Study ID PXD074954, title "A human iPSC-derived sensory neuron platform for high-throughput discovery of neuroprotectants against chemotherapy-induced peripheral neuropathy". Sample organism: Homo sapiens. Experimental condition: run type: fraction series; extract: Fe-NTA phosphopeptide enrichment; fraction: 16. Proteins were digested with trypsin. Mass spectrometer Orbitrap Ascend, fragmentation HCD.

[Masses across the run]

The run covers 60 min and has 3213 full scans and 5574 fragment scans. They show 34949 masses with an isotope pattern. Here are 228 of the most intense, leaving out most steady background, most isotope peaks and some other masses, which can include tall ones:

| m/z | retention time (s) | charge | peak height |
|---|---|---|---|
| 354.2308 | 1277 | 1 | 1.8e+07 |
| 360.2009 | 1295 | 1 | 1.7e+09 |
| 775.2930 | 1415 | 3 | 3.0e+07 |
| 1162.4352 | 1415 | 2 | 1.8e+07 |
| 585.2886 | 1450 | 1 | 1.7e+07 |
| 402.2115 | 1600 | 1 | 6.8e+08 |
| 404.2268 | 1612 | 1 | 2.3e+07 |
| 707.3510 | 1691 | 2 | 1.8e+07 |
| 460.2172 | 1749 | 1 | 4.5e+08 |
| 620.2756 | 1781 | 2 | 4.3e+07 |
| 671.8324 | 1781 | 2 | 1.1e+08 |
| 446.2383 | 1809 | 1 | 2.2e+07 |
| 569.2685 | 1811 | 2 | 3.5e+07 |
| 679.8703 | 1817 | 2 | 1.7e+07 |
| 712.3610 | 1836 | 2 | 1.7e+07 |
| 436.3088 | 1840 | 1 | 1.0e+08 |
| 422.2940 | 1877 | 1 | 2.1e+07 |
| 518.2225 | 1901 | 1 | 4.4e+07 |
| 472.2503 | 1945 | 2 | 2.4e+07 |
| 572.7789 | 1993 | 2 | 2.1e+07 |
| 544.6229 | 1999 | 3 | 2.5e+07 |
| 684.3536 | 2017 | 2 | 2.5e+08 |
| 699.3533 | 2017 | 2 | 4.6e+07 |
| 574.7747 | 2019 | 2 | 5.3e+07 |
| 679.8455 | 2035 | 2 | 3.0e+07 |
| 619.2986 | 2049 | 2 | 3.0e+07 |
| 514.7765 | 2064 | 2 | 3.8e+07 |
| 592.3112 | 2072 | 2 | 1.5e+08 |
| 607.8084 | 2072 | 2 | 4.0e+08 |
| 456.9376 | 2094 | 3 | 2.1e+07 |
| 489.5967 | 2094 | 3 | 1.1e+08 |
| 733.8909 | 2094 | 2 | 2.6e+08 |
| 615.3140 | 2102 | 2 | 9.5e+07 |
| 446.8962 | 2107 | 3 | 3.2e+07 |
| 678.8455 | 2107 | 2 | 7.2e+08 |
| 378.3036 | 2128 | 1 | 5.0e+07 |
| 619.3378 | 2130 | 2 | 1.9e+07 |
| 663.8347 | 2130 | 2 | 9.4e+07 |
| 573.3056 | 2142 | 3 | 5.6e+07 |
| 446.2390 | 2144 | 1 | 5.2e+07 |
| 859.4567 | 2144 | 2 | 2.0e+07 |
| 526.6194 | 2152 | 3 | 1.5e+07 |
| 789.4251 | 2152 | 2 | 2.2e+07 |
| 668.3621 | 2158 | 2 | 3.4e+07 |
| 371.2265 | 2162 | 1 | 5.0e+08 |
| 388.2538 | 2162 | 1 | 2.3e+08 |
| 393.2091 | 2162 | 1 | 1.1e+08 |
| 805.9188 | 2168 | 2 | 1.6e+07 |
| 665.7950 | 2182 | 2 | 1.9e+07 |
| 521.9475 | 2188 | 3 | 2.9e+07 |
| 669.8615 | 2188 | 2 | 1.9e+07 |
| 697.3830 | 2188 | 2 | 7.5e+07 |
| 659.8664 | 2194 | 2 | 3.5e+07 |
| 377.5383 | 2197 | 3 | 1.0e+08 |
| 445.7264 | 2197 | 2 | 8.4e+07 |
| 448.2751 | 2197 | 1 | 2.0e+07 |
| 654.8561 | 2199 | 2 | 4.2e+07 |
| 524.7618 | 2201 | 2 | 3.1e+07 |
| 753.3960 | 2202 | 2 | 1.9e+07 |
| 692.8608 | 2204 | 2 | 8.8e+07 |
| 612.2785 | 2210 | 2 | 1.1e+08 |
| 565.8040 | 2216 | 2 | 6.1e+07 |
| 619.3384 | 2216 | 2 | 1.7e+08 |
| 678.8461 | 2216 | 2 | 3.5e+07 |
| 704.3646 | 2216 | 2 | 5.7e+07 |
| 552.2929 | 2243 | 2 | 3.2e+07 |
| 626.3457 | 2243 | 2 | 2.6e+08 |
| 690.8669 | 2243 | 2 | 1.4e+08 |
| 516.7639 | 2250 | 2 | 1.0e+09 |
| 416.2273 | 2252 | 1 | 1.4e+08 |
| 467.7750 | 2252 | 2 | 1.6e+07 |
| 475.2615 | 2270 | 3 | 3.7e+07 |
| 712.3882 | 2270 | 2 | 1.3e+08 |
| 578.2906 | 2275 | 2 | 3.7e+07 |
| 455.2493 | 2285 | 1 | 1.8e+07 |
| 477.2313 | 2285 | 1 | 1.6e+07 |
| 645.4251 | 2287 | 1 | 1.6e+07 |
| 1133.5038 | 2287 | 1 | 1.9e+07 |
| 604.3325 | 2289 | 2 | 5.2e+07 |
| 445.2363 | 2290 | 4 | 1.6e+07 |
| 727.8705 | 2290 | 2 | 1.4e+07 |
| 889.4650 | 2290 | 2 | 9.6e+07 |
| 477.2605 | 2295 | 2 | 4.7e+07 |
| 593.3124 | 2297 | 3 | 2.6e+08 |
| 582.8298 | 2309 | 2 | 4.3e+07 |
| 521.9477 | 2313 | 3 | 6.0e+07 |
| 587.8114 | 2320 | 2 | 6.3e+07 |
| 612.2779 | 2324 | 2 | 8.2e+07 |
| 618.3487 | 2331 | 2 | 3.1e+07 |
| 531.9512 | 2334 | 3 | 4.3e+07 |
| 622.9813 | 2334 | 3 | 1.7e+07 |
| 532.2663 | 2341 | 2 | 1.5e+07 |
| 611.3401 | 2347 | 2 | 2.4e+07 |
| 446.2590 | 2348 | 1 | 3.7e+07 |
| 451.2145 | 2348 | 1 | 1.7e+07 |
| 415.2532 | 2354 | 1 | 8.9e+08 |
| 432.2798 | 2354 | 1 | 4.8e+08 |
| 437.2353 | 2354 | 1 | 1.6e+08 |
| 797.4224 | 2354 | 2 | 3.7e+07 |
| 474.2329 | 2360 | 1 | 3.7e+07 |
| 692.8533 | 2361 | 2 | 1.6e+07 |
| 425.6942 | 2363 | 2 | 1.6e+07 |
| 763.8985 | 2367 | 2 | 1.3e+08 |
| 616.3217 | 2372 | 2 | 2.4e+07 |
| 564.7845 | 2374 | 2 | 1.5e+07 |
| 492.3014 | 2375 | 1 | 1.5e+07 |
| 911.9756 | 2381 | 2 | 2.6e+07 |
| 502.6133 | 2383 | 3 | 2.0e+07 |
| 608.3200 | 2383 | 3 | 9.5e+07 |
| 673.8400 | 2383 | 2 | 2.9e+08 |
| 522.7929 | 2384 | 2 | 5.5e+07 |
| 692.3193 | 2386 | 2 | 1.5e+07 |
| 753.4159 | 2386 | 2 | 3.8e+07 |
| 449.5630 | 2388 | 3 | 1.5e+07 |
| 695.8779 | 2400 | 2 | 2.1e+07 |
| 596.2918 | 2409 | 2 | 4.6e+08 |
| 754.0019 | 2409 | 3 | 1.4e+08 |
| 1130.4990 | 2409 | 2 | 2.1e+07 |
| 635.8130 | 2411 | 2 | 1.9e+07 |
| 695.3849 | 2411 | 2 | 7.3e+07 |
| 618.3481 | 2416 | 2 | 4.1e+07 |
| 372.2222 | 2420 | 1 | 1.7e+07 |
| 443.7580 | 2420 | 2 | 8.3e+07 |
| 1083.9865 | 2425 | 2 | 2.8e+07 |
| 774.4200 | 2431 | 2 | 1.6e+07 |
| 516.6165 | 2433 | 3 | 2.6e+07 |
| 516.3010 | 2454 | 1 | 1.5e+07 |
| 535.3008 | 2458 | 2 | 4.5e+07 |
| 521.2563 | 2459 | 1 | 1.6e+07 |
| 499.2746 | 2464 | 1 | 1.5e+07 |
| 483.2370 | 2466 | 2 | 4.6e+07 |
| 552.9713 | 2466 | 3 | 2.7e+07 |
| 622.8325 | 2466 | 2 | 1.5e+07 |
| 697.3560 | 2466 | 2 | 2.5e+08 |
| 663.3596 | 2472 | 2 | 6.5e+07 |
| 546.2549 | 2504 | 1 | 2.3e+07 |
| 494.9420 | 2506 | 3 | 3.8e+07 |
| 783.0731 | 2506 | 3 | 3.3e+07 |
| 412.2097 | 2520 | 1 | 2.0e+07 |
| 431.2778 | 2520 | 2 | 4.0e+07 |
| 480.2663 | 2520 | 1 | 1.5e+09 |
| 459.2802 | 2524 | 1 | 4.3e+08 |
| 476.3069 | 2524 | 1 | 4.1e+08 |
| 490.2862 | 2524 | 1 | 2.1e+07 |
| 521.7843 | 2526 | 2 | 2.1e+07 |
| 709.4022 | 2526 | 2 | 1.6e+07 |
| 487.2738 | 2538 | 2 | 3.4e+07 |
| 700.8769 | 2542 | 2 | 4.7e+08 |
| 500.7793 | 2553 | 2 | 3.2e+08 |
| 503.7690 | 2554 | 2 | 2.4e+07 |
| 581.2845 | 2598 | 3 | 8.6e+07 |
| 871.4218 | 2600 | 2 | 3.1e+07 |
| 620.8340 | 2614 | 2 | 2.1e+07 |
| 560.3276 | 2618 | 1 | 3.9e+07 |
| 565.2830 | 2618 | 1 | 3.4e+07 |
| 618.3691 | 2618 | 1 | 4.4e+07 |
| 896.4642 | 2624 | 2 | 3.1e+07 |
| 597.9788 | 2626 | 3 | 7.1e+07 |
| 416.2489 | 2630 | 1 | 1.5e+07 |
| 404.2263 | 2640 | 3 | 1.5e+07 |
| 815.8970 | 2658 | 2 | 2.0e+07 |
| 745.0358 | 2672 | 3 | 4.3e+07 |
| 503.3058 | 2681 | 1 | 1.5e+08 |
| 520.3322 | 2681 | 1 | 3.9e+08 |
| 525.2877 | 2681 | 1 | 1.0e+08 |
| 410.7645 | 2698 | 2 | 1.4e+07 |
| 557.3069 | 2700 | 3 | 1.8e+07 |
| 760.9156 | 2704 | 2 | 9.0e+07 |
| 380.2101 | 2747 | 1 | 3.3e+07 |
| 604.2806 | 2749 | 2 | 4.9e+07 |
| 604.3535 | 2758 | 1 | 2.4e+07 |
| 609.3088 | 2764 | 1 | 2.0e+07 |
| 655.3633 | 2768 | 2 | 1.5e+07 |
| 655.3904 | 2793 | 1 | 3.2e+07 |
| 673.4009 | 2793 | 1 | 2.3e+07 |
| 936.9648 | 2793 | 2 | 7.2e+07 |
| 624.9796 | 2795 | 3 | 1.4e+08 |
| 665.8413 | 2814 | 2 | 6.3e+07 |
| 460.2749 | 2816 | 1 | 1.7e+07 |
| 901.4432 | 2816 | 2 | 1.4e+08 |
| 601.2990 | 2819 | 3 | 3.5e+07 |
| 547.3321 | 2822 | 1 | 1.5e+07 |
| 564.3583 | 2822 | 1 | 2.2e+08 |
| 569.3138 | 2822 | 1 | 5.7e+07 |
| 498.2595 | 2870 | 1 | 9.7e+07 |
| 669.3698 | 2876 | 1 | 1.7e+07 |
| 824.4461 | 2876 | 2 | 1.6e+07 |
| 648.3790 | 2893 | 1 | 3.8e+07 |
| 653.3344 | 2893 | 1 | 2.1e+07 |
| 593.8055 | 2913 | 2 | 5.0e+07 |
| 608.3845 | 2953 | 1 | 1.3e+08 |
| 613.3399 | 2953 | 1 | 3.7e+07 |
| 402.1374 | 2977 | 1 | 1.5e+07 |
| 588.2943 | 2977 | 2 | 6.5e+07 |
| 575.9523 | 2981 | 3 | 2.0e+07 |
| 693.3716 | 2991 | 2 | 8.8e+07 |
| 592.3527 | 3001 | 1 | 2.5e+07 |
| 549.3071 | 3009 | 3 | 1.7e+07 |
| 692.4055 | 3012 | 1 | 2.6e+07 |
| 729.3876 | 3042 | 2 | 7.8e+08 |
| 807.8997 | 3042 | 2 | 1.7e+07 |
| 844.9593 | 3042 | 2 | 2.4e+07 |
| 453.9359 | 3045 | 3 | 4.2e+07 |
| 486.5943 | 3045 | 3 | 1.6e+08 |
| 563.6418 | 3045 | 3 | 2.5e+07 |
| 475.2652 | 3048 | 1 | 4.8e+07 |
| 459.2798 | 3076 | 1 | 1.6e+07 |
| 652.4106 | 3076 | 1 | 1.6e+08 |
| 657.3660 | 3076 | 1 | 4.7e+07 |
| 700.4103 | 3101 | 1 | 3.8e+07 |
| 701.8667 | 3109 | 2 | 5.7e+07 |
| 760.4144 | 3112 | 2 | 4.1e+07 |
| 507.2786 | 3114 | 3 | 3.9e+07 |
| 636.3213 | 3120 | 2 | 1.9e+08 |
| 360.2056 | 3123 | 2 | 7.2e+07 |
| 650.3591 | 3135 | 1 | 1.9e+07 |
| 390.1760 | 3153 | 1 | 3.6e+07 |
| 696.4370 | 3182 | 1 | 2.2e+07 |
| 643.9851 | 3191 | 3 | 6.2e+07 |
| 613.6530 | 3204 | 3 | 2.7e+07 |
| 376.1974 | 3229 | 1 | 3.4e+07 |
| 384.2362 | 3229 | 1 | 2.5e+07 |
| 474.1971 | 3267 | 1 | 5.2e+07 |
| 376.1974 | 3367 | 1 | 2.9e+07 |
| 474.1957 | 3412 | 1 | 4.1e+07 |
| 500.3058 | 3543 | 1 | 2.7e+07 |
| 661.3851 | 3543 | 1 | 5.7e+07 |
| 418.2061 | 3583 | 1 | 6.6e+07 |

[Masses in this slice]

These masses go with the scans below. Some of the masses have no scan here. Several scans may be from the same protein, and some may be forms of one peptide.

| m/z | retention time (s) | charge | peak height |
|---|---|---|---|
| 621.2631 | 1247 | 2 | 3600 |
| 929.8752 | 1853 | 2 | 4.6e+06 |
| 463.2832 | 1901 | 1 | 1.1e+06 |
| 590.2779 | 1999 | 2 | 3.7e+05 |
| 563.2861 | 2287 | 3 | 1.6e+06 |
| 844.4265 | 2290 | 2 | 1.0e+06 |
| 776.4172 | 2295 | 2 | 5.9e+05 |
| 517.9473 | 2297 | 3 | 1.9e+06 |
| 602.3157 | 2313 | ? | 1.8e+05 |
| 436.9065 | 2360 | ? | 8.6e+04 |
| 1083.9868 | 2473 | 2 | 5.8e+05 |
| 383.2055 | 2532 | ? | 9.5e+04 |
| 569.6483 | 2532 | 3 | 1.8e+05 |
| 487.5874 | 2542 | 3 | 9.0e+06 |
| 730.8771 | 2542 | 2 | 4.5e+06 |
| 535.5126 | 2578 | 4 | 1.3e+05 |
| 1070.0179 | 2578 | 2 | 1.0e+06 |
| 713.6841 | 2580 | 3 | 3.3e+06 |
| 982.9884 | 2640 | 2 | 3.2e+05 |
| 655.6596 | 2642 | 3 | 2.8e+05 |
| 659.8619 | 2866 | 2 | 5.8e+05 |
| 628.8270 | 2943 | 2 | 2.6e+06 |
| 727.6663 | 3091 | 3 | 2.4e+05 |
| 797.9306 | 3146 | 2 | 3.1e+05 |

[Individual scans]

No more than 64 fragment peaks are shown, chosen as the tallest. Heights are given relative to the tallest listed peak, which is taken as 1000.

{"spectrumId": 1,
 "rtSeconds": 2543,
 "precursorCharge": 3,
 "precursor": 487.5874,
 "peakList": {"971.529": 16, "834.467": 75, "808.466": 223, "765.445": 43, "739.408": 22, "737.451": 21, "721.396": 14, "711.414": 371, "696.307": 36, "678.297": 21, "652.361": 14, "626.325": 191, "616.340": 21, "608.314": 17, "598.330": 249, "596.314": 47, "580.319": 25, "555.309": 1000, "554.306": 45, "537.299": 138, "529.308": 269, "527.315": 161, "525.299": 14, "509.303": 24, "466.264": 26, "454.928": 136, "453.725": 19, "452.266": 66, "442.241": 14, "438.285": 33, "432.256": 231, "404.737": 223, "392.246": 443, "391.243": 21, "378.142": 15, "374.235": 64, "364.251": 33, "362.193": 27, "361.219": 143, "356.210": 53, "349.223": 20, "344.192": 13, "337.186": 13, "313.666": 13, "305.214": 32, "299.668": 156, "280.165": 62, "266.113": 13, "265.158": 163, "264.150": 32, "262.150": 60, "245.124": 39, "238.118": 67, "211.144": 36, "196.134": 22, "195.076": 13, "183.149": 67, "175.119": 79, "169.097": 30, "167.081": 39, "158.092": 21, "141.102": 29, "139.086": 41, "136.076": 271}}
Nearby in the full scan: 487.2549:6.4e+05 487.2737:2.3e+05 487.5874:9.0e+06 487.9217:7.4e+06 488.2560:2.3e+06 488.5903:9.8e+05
Annotated peaks:
136.08 immonium Y
141.10 internal PA-CO
158.09 y1-NH3
169.10 internal PA
175.12 y1
183.15 internal PI-CO
211.14 internal PI
245.12 y2-NH3
262.15 y2
265.16 y5(2+)
299.67 y6-H3PO4(2+)
305.21 whole tag
344.19 y3-NH3
356.21 y7-H3PO4(2+)
361.22 y3
364.25 a1
378.14 internal PIS(ph)
392.25 b1
404.74 y8-H3PO4(2+)
432.26 y4
453.73 y8(2+)
454.93 prec-H3PO4(3+)
527.32 a2
529.31 y5
537.30 b2-H2O
555.31 b2
598.33 y6-H3PO4
652.36 b3
678.30 y6-H2O
696.31 y6
711.41 y7-H3PO4
737.45 a4
765.45 b4
808.47 y8-H3PO4
834.47 b5-H3PO4
971.53 y9-H3PO4
What it could be: {"(tmtpro)-SYPIS(ph)PAVSR": "99%"}

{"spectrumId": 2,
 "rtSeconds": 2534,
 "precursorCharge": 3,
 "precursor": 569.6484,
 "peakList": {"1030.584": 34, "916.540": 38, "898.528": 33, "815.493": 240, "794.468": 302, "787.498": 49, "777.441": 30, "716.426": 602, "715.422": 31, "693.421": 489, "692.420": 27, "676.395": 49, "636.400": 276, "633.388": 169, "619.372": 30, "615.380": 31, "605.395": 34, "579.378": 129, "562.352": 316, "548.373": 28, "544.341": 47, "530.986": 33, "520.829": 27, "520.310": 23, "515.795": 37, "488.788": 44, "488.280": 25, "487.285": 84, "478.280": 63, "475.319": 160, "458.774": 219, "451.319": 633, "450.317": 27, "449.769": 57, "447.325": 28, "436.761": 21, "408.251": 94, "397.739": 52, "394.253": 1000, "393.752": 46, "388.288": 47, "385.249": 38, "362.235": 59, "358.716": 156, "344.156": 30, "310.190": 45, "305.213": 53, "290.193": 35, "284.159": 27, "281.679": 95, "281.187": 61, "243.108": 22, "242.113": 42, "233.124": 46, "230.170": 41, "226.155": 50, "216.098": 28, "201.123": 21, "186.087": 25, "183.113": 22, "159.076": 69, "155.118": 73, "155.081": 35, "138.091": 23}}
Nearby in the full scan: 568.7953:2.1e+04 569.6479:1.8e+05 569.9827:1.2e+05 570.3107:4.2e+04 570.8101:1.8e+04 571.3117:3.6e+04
Annotated peaks:
159.08 internal SA
183.11 internal LS-H2O
186.09 internal GQ
201.12 internal LS
216.10 internal TGG
243.11 internal GGQ
281.68 y2-NH3(2+)
290.19 y2(2+)
305.21 whole tag
310.19 y3-NH3(2+)
344.16 internal TGGQ
362.24 b1
397.74 y5(2+)
447.33 a2
451.32 y1
475.32 b2
488.79 y7-H3PO4(2+)
544.34 b3-H2O
562.35 b3
579.38 y2
605.40 a4
615.38 b4-H2O
619.37 y3-NH3
633.39 b4
636.40 y3
676.40 y4-NH3
693.42 y4
716.43 b5-H3PO4
777.44 y5-NH3
794.47 y5
815.49 b6-H3PO4
916.54 b7-H3PO4
1030.58 b9-H3PO4
What it could be: {"(tmtpro)-GLSAT(ph)VTGGQK(tmtpro)": "99%"}

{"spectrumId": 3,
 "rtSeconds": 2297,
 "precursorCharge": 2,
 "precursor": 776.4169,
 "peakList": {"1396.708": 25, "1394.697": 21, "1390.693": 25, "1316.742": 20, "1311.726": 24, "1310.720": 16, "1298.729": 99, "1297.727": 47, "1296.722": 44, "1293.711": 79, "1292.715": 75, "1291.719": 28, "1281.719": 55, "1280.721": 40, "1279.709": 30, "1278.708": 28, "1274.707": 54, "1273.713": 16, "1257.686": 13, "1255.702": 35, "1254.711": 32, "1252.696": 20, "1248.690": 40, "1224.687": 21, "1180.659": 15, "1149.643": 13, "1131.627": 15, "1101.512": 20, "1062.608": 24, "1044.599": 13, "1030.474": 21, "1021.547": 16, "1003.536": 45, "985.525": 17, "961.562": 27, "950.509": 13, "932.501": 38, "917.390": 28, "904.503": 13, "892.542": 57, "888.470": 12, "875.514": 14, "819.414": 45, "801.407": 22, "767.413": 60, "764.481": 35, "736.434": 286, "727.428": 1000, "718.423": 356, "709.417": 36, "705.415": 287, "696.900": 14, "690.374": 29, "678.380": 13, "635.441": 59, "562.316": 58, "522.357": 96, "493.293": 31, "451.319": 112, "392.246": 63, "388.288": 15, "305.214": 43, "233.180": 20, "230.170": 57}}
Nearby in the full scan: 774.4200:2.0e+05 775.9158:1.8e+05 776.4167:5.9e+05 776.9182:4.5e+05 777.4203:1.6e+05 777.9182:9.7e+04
Annotated peaks:
305.21 whole tag
392.25 b1
451.32 y1
493.29 b2
522.36 y2
562.32 b3-H3PO4
635.44 y3
690.37 b4-H3PO4
727.43 prec-H3PO4(2+)
764.48 y4
767.41 prec-H2O(2+)
819.41 b5-H3PO4
875.51 y5-NH3
892.54 y5
917.39 b5
932.50 b6-H3PO4
961.56 y6-H3PO4
1003.54 b7-H3PO4
1030.47 b6
1062.61 y7-H3PO4
1101.51 b7
What it could be: {"(tmtpro)-STS(ph)QELAK(tmtpro)": "99%"}

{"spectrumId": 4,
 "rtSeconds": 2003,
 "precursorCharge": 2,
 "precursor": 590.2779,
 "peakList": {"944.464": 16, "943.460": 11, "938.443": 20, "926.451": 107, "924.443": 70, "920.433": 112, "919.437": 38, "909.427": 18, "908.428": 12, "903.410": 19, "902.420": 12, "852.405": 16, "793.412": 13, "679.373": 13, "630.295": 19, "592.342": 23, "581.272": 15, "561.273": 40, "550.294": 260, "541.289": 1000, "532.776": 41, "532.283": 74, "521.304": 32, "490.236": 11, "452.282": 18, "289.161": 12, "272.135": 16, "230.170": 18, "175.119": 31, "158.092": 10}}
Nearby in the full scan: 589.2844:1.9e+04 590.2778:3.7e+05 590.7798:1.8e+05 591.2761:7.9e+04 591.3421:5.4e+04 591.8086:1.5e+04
Annotated peaks:
158.09 y1-NH3
175.12 y1
272.14 y2-NH3
289.16 y2
452.28 b1
490.24 y4
521.30 b2-H3PO4
541.29 prec-H3PO4(2+)
561.27 y5
581.27 prec-H2O(2+)
592.34 b3-H3PO4
630.30 y6-H3PO4
679.37 b4-H3PO4
793.41 b5-H3PO4
What it could be: {"(tmtpro)-FS(ph)ASNNR": "99%"}

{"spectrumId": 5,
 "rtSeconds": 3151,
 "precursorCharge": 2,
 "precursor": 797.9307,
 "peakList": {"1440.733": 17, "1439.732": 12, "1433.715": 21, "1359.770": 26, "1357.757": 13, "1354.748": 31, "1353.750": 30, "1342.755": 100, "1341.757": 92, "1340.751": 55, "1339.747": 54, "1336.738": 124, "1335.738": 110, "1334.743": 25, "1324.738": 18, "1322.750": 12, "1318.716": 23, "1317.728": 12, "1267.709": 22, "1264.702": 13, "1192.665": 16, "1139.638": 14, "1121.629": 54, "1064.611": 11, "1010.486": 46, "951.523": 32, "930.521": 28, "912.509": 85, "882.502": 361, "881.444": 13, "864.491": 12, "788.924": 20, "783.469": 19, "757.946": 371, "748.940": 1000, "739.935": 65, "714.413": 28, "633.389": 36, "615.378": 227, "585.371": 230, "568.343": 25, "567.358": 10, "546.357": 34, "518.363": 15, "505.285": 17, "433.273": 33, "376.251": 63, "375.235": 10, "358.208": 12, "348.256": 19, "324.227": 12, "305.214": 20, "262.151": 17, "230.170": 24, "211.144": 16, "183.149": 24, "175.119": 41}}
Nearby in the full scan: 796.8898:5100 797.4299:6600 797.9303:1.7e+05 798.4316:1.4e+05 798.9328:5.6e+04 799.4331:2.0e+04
Annotated peaks:
175.12 y1
183.15 internal PL-CO
211.14 internal PL
262.15 y2
305.21 whole tag
324.23 internal PLL
348.26 a1
358.21 y3-NH3
375.24 y3
376.25 b1
433.27 b2
518.36 a3
546.36 b3
567.36 y5-H2O
568.34 y5-NH3
585.37 y5
615.38 b4-H3PO4
714.41 y6
748.94 prec-H3PO4(2+)
783.47 b6-H3PO4
788.92 prec-H2O(2+)
864.49 y8-H2O
881.44 b6
882.50 y8
912.51 b7-H3PO4
951.52 y9-H3PO4
1010.49 b7
1064.61 y10-H3PO4
1121.63 y11-H3PO4
1322.75 b11-H3PO4
What it could be: {"(tmtpro)-AGLS(ph)PAEPLLSR": "99%"}

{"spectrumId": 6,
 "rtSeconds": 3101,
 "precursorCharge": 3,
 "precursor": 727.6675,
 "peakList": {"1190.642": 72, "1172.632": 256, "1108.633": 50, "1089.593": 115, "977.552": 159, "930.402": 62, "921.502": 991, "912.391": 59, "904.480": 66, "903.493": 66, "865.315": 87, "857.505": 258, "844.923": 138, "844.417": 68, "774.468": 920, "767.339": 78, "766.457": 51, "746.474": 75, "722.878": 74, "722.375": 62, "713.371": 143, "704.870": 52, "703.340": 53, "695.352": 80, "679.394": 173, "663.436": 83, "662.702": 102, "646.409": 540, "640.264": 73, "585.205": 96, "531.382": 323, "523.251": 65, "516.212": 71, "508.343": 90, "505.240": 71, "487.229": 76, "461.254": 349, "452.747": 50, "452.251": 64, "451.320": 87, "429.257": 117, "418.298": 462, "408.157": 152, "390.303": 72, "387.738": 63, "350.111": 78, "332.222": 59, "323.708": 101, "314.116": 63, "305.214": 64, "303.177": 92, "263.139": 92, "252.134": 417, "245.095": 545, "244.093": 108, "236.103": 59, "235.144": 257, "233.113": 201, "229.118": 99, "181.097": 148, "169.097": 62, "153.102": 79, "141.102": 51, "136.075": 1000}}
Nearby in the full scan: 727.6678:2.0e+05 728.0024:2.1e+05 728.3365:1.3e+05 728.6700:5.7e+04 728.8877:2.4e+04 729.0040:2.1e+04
Annotated peaks:
136.08 immonium Y
141.10 internal PA-CO
169.10 internal PA
229.12 internal LD
233.11 y2
235.14 internal YV-CO
244.09 internal DQ
245.10 internal M(ox)P
263.14 internal YV
305.21 whole tag
390.30 a1
408.16 internal PM(ox)Y
418.30 b1
531.38 b2
640.26 y5
646.41 b3
746.47 a4
774.47 b4
857.51 b5-CH4SO
903.49 b5-H2O
904.48 b5-NH3
921.50 b5
1089.59 b7
1172.63 b8-H2O
1190.64 b8
What it could be: {"(tmtpro)-ILDQM(ox)PATPSS(ph)PM(ox)YVD": "70%", "(tmtpro)-ILDQM(ox)PATPS(ph)SPM(ox)YVD": "20%", "(tmtpro)-ILDQM(ox)PAT(ph)PSSPM(ox)YVD": "10%"}
Localization is not certain.

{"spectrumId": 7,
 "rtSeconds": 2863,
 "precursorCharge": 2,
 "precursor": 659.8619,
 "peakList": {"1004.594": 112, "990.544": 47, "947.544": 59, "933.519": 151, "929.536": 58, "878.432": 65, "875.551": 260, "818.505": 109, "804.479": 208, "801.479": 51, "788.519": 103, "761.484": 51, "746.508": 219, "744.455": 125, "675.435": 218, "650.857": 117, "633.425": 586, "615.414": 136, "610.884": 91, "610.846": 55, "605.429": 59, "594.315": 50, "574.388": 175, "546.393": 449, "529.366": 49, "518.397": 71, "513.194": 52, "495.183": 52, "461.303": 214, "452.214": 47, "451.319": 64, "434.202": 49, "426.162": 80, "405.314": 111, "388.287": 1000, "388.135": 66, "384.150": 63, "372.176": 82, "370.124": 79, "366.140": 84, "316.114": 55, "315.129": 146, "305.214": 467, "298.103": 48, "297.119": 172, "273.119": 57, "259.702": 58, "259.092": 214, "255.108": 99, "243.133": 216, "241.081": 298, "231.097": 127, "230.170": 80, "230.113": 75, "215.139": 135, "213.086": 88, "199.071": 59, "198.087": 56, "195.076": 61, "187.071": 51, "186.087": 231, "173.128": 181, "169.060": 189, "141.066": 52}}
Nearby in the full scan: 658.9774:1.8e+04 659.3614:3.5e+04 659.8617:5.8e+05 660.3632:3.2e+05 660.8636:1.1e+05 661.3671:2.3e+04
Annotated peaks: -
What it could be: no confident match

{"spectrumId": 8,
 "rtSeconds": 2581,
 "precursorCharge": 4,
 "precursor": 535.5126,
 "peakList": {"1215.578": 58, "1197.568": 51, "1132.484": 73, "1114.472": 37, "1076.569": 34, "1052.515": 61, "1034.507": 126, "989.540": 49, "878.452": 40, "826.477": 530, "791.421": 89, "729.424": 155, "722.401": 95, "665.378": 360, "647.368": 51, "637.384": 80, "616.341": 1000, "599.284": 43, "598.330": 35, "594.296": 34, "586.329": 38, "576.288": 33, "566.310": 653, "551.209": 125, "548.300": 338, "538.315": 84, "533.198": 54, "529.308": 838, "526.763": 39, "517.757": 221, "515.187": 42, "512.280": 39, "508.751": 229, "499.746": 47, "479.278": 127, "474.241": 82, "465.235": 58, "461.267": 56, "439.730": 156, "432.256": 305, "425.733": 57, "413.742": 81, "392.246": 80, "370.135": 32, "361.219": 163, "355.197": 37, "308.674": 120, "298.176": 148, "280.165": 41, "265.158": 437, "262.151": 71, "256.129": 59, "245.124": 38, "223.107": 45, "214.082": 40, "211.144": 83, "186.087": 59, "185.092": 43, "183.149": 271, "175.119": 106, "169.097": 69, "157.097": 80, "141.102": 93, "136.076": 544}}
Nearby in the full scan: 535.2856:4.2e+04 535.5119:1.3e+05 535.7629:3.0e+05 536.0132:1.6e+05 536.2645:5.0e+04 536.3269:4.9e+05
Relative to scan 1, this peptide measures about 678.28 Da heavier. Recurring here: that scan's b1, y1, y2, y3, y4, y5 and y5(2+).
Annotated peaks:
136.08 immonium Y
141.10 internal PA-CO
157.10 internal VG
169.10 internal PA
175.12 y1
183.15 internal PI-CO
185.09 internal SP
211.14 internal PI
245.12 y2-NH3
256.13 internal SPA
262.15 y2
265.16 y5(2+)
280.17 internal PIS-H2O
298.18 internal PIS
308.67 y6(2+)
355.20 internal SPAV
361.22 y3
392.25 b1
413.74 y8(2+)
432.26 y4
461.27 b2-H2O
479.28 b2
512.28 y5-NH3
529.31 y5
538.32 a3
548.30 b3-H2O
566.31 b3
598.33 y6-H2O
616.34 y6
637.38 a4
647.37 b4-H2O
665.38 b4
722.40 b5
729.42 y7
791.42 b6-H3PO4
826.48 y8
878.45 b7-H3PO4
989.54 y9
1052.52 b9-H3PO4
1076.57 y10
1132.48 b9-H2O
1215.58 b10-H3PO4
What it could be: {"(tmtpro)-SSSVGS(ph)SSSYPISPAVSR": "70%", "(tmtpro)-SSSVGSS(ph)SSYPISPAVSR": "20%"}
Localization is not certain.

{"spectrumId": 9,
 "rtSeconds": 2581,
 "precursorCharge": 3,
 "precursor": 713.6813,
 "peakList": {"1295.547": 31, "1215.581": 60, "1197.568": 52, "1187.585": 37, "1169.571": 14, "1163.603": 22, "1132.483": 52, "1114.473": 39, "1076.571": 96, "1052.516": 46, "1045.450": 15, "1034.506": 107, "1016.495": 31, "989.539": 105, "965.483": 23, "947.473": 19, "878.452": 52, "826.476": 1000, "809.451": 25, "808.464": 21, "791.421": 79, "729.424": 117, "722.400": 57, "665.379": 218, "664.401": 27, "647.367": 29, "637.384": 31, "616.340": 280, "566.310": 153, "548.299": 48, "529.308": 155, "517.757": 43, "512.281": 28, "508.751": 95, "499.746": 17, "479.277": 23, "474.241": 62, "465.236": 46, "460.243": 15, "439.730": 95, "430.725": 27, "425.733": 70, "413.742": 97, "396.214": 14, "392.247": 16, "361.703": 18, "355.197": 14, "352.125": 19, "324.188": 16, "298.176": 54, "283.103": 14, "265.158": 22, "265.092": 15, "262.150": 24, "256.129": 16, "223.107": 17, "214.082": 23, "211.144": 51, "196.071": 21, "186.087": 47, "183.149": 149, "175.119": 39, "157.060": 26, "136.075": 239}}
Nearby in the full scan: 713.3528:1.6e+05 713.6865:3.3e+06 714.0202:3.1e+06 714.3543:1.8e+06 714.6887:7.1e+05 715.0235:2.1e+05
Against scan 1, the neutral mass is about 678.28 Da heavier. Recurring here: that scan's b1, y1, y2, y5 and y5(2+).
Annotated peaks:
136.08 immonium Y
175.12 y1
183.15 internal PI-CO
211.14 internal PI
256.13 internal SPA
262.15 y2
265.16 y5(2+)
298.18 internal PIS
355.20 internal SPAV
392.25 b1
413.74 y8(2+)
479.28 b2
512.28 y5-NH3
529.31 y5
548.30 b3-H2O
566.31 b3
616.34 y6
637.38 a4
647.37 b4-H2O
665.38 b4
722.40 b5
729.42 y7
791.42 b6-H3PO4
808.46 y8-H2O
809.45 y8-NH3
826.48 y8
878.45 b7-H3PO4
965.48 b8-H3PO4
989.54 y9
1045.45 b8-H2O
1052.52 b9-H3PO4
1076.57 y10
1132.48 b9-H2O
1163.60 y11
1215.58 b10-H3PO4
1295.55 b10-H2O
What it could be: {"(tmtpro)-SSSVGS(ph)SSSYPISPAVSR": "95%"}

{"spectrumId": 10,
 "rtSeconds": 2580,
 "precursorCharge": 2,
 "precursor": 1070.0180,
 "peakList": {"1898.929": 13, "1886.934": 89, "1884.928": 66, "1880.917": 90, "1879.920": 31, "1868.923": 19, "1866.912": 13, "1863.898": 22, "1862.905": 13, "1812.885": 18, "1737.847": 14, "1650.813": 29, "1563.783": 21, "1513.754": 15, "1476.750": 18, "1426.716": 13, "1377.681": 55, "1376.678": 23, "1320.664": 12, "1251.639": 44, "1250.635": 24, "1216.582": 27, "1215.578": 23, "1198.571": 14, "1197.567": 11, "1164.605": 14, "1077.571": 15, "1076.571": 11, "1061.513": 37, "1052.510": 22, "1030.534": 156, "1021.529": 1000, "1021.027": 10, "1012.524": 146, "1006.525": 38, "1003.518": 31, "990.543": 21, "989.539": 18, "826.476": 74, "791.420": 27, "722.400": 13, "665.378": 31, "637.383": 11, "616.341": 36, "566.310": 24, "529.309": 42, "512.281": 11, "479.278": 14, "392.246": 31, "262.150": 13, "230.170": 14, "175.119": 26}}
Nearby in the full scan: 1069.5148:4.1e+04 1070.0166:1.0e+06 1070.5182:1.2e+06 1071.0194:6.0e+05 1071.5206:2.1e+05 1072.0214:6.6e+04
Same neutral mass as scan 9, in a different charge state and at about the same time. Shared peaks include scan 9's b5, y1, y2, y5, y6, y8, y9 and y10.
Annotated peaks:
175.12 y1
262.15 y2
392.25 b1
479.28 b2
512.28 y5-NH3
529.31 y5
566.31 b3
616.34 y6
637.38 a4
665.38 b4
722.40 b5
791.42 b6-H3PO4
826.48 y8
989.54 y9
990.54 y9+i
1021.03 prec-H3PO4(2+)
1052.51 b9-H3PO4
1061.51 prec-NH3(2+)
1076.57 y10
1215.58 b10-H3PO4
1216.58 b10-H3PO4+i
1250.64 y12
1376.68 y14-H3PO4
What it could be: {"(tmtpro)-SSSVGS(ph)SSSYPISPAVSR": "95%"}

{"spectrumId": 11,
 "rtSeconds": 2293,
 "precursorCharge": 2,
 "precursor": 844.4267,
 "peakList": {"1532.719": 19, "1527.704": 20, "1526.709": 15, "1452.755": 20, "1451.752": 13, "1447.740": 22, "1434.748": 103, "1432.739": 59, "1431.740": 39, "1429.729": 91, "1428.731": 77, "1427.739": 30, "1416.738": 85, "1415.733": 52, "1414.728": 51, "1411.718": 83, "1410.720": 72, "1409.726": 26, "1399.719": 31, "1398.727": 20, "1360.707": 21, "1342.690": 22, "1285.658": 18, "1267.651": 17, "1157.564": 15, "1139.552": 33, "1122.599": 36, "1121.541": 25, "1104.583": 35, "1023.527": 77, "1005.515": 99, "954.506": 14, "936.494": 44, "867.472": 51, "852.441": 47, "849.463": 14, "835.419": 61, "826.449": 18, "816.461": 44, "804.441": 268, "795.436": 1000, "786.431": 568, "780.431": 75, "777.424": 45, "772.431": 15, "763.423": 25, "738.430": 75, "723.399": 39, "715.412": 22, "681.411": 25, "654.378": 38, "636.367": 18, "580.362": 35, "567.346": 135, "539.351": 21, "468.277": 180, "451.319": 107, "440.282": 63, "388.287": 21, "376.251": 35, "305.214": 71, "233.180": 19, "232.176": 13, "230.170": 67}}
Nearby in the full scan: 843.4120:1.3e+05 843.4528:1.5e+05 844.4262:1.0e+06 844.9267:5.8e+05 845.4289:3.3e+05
Annotated peaks:
305.21 whole tag
440.28 a1
451.32 y1
468.28 b1
539.35 a2
567.35 b2
580.36 y2
636.37 b3-H2O
654.38 b3
681.41 y3
723.40 b4-H3PO4
738.43 y4
795.44 prec-H3PO4(2+)
835.42 prec-H2O(2+)
849.46 y5-H2O
852.44 b5-H3PO4
867.47 y5
936.49 y6-H3PO4
1023.53 y7-H3PO4
1122.60 y8-H3PO4
1139.55 b8-H3PO4
What it could be: {"(tmtpro)-YVSS(ph)EGTEK(tmtpro)": "90%", "(tmtpro)-YVS(ph)SEGTEK(tmtpro)": "10%"}
Localization is not certain.

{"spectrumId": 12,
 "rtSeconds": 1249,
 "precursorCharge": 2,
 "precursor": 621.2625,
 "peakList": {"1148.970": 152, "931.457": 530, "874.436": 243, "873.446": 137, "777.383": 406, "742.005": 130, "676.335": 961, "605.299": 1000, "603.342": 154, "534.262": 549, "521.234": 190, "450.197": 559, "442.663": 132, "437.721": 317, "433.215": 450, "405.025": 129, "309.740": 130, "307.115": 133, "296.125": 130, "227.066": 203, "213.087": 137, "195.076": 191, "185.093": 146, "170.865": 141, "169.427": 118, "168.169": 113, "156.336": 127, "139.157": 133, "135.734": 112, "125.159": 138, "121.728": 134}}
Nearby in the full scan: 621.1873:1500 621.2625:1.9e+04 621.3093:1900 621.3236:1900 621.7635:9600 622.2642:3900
Annotated peaks:
213.09 b2-H3PO4
433.22 y4
437.72 y9(2+)
534.26 y5
605.30 y6
676.34 y7
777.38 y8
874.44 y9
931.46 y10
What it could be: {"(ac)-S(ph)TGPTAATGSNR": "80%", "(ac)-ST(ph)GPTAATGSNR": "15%"}
Localization is not certain.

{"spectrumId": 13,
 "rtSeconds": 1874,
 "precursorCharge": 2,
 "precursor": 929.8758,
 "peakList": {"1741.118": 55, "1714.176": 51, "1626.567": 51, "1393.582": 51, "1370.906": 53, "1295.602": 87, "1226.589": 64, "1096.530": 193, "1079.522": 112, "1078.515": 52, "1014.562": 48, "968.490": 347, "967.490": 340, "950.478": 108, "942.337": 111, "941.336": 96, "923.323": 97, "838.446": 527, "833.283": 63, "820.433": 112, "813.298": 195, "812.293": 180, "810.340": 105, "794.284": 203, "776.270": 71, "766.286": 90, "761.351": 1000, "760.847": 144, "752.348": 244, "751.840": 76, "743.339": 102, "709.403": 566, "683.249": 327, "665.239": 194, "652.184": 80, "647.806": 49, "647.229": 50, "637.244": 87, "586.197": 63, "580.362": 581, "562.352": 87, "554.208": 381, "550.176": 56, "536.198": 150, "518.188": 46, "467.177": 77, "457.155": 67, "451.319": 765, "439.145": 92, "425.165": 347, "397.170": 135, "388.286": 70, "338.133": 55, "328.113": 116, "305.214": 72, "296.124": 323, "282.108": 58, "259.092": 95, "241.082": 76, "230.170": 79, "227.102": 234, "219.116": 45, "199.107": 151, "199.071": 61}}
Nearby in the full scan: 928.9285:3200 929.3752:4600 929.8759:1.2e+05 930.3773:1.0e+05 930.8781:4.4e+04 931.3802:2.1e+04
Annotated peaks: -
What it could be: unknown

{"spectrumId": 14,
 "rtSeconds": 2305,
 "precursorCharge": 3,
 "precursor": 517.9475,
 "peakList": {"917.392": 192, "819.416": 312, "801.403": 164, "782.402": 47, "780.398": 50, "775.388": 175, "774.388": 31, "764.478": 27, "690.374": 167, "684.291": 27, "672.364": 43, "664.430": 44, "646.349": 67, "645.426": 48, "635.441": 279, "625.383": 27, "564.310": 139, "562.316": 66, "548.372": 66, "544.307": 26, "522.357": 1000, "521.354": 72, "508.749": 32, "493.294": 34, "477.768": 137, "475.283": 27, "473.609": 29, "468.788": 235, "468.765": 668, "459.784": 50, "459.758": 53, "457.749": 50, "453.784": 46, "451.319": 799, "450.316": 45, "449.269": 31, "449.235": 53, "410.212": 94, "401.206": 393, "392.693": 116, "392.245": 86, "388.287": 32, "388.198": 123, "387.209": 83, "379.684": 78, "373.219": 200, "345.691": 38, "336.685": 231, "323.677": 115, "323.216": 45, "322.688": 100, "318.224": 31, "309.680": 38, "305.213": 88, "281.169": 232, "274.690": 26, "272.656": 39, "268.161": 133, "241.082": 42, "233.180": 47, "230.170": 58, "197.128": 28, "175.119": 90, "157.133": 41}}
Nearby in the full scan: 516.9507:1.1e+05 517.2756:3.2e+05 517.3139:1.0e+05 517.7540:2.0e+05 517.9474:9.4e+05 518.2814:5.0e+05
Same neutral mass as scan 3, in a different charge state and at about the same time. The peaks in common include that scan's b1, b2, b5, y1, y2, y3 and y4.
Annotated peaks:
305.21 whole tag
318.22 y3(2+)
392.25 b1
451.32 y1
475.28 b2-H2O
493.29 b2
522.36 y2
562.32 b3-H3PO4
635.44 y3
690.37 b4-H3PO4
764.48 y4
819.42 b5-H3PO4
917.39 b5
What it could be: {"(tmtpro)-STS(ph)QELAK(tmtpro)": "95%"}

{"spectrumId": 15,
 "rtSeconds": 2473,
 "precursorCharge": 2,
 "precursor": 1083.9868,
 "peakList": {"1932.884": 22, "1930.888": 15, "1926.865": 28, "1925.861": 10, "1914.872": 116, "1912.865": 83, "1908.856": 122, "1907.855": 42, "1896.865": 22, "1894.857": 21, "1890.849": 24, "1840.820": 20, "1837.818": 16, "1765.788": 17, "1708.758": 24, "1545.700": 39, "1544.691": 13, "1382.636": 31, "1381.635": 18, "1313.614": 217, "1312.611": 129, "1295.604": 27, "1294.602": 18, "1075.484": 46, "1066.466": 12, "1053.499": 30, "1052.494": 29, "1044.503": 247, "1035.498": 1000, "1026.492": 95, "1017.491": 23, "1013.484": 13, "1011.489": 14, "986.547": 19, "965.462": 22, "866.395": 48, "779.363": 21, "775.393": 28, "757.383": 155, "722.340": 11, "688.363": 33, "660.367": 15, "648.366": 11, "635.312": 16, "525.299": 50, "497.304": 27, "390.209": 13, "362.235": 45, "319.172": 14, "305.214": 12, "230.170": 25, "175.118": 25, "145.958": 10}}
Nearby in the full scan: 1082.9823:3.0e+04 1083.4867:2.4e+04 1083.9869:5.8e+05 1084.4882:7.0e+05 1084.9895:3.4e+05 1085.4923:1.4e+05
Annotated peaks:
175.12 y1
305.21 whole tag
319.17 y3
362.24 b1
390.21 y4
497.30 a2
525.30 b2
635.31 y7
660.37 a3
688.36 b3
722.34 y8
757.38 b4-H3PO4
779.36 y9
866.40 y10
965.46 y11
1017.49 b6-H3PO4
1052.49 y12
1053.50 y12+i
1294.60 y14-H2O
1295.60 y14-H2O+i
1312.61 y14
1381.64 y15-H3PO4
1544.69 y16-H3PO4
What it could be: {"(tmtpro)-GYYS(ph)PYSVSGSGSTAGSR": "99%"}

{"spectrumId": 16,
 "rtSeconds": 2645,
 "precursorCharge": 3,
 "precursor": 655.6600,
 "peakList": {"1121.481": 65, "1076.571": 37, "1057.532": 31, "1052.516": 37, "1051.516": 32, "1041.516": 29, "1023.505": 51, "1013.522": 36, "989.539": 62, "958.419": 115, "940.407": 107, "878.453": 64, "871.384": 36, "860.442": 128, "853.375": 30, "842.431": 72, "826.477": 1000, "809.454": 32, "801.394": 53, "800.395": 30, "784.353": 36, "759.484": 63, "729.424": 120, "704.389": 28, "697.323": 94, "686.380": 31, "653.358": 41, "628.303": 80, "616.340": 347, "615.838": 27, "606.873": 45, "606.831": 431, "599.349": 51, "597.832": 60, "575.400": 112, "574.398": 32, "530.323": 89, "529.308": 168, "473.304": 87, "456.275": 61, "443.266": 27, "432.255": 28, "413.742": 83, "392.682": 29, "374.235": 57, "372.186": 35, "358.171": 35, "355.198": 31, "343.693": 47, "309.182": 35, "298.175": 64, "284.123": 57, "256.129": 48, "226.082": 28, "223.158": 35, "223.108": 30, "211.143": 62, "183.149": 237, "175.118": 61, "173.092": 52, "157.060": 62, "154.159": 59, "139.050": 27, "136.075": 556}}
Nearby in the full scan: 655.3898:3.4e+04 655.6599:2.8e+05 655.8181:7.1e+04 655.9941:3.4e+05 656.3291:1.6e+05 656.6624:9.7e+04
Compared with scan 10, the neutral mass is about 174.06 Da lighter. The peaks in common include scan 10's y1, y5, y6, y8, y9 and y10.
Annotated peaks:
136.08 immonium Y
175.12 y1
183.15 internal PI-CO
211.14 internal PI
256.13 internal SPA
298.18 internal PIS
355.20 internal SPAV
413.74 y8(2+)
432.26 y4
473.30 b2-H3PO4
529.31 y5
530.32 b3-H3PO4
616.34 y6
628.30 b3
697.32 b4-H2O
704.39 b5-H3PO4
729.42 y7
784.35 b5-H2O
809.45 y8-NH3
826.48 y8
871.38 b6-H2O
878.45 b7-H3PO4
958.42 b7-H2O
989.54 y9
1041.52 b8-H3PO4
1076.57 y10
1121.48 b8-H2O
What it could be: {"(tmtpro)-S(ph)VGSSSSYPISPAVSR": "99%"}

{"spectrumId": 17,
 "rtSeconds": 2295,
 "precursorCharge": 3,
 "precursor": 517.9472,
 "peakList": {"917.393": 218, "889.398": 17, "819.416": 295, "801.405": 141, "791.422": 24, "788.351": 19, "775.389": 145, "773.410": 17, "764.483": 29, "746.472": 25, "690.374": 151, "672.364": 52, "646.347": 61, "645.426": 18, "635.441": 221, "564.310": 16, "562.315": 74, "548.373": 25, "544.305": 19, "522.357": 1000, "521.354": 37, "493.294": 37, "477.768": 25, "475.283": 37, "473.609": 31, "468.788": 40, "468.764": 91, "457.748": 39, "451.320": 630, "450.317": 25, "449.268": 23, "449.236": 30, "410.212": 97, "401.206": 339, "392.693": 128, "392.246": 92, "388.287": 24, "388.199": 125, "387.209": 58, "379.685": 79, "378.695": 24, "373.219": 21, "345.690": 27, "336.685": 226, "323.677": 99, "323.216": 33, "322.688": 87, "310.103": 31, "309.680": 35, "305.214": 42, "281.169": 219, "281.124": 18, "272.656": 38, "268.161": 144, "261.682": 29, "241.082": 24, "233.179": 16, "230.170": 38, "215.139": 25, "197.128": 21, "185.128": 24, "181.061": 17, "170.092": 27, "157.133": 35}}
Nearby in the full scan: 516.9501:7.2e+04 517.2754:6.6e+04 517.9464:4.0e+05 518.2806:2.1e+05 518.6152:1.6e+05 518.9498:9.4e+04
Same neutral mass as scan 3, at another charge and at about the same time. Shared peaks include that scan's b1, b2, b5, y1, y2, y3 and y4.
Annotated peaks:
157.13 internal LA-CO
185.13 internal LA
261.68 y2(2+)
305.21 whole tag
392.25 b1
451.32 y1
475.28 b2-H2O
493.29 b2
522.36 y2
562.32 b3-H3PO4
635.44 y3
690.37 b4-H3PO4
746.47 y4-H2O
764.48 y4
788.35 b4
819.42 b5-H3PO4
889.40 a5
917.39 b5
What it could be: {"(tmtpro)-STS(ph)QELAK(tmtpro)": "95%", "(tmtpro)-ST(ph)SQELAK(tmtpro)": "5%"}
Localization is not certain.

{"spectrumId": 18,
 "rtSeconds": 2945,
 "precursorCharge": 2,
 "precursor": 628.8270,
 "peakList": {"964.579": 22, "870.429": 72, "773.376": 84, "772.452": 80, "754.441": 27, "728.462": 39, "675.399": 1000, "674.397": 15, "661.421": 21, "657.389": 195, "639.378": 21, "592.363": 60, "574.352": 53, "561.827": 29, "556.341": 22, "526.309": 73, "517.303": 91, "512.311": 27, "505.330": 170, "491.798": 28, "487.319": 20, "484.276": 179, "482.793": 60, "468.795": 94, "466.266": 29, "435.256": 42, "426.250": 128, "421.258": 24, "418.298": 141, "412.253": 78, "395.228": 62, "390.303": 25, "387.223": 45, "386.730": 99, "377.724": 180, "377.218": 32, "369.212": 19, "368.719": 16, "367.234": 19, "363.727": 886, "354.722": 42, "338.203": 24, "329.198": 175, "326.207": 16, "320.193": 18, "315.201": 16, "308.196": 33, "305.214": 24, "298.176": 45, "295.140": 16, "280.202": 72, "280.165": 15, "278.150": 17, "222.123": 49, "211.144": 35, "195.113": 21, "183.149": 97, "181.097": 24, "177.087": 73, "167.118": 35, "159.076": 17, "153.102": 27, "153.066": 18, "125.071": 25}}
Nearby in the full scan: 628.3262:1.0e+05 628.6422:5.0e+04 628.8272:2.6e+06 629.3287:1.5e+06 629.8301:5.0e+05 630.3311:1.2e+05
Annotated peaks:
159.08 y2-H2O
177.09 y2
280.17 internal PLS-H2O
298.18 internal PLS
305.21 whole tag
308.20 internal PPL
369.21 y4-H2O
387.22 y4
390.30 a1
395.23 internal PPLS
418.30 b1
466.27 y5-H2O
484.28 y5
487.32 b2-H2O
505.33 b2
574.35 b3-H2O
592.36 b3
675.40 b4-H3PO4
772.45 b5-H3PO4
773.38 b4
870.43 b5
What it could be: {"(tmtpro)-LSST(ph)PPLSA": "95%"}

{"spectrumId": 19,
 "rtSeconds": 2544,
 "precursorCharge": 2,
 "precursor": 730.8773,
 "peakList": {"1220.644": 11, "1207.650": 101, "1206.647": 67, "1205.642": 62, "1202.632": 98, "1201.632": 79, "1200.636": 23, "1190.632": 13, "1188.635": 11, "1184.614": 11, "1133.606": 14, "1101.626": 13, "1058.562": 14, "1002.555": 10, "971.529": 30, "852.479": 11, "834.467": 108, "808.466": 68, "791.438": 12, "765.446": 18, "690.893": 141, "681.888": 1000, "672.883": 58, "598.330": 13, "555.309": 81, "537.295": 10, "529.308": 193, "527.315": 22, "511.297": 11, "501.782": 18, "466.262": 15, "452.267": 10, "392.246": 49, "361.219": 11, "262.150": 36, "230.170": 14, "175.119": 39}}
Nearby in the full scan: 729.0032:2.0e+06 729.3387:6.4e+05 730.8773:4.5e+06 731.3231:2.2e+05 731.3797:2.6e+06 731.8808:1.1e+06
The same neutral mass as scan 1, in a different charge state and at about the same time. The peaks in common include scan 1's b1, b2, b4, y1, y2, y3 and y5.
Annotated peaks:
175.12 y1
262.15 y2
361.22 y3
392.25 b1
511.30 y5-H2O
527.32 a2
529.31 y5
537.30 b2-H2O
555.31 b2
598.33 y6-H3PO4
681.89 prec-H3PO4(2+)
765.45 b4
808.47 y8-H3PO4
834.47 b5-H3PO4
971.53 y9-H3PO4
1002.56 b7-H3PO4
1101.63 b8-H3PO4
What it could be: {"(tmtpro)-SYPIS(ph)PAVSR": "99%"}

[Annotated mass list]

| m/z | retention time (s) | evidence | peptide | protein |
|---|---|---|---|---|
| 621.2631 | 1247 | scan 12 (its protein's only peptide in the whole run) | (ac)-S(ph)TGPTAATGSNR (site uncertain) | VAMP3 (rests on one peptide) |
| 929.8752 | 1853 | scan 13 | unknown | - |
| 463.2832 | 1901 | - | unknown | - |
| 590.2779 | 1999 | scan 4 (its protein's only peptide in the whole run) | (tmtpro)-FS(ph)ASNNR | PPP2R5C (rests on one peptide) |
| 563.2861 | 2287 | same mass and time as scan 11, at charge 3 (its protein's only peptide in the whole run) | (tmtpro)-YVSS(ph)EGTEK(tmtpro) (site uncertain) | ANK2 (rests on one peptide) |
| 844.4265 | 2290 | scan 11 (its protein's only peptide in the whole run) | (tmtpro)-YVSS(ph)EGTEK(tmtpro) (site uncertain) | ANK2 (rests on one peptide) |
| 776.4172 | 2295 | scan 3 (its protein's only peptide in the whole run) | (tmtpro)-STS(ph)QELAK(tmtpro) | SLC45A4 (rests on one peptide) |
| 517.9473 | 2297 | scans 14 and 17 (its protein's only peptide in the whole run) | (tmtpro)-STS(ph)QELAK(tmtpro) | SLC45A4 (rests on one peptide) |
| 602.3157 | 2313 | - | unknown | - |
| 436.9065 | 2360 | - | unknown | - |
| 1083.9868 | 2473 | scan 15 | (tmtpro)-GYYS(ph)PYSVSGSGSTAGSR | PLEC |
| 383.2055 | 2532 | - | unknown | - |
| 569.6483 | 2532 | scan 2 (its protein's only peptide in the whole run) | (tmtpro)-GLSAT(ph)VTGGQK(tmtpro) | PLP1 (rests on one peptide) |
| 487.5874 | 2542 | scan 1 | (tmtpro)-SYPIS(ph)PAVSR | PLEC |
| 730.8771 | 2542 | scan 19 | (tmtpro)-SYPIS(ph)PAVSR | PLEC |
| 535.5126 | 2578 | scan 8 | (tmtpro)-SSSVGS(ph)SSSYPISPAVSR (site uncertain) | PLEC |
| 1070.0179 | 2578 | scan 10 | (tmtpro)-SSSVGS(ph)SSSYPISPAVSR | PLEC |
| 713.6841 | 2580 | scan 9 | (tmtpro)-SSSVGS(ph)SSSYPISPAVSR | PLEC |
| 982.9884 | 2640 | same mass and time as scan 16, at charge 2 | (tmtpro)-S(ph)VGSSSSYPISPAVSR | PLEC |
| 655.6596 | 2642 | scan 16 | (tmtpro)-S(ph)VGSSSSYPISPAVSR | PLEC |
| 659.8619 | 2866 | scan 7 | unknown | - |
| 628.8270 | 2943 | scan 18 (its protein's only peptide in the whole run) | (tmtpro)-LSST(ph)PPLSA | INTS1 (rests on one peptide) |
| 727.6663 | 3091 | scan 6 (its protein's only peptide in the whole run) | (tmtpro)-ILDQM(ox)PATPSS(ph)PM(ox)YVD (site uncertain) | MAP2K4 (rests on one peptide) |
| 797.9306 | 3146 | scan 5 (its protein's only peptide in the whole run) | (tmtpro)-AGLS(ph)PAEPLLSR | MED26 (rests on one peptide) |

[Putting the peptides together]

- Scans 1, 8, 9, 10, 15, 16 and 19: 4 peptides of Plectin (PLEC, Q15149). These scans cover residues 4384-4401 and 4610-4627 of its 4684 residues.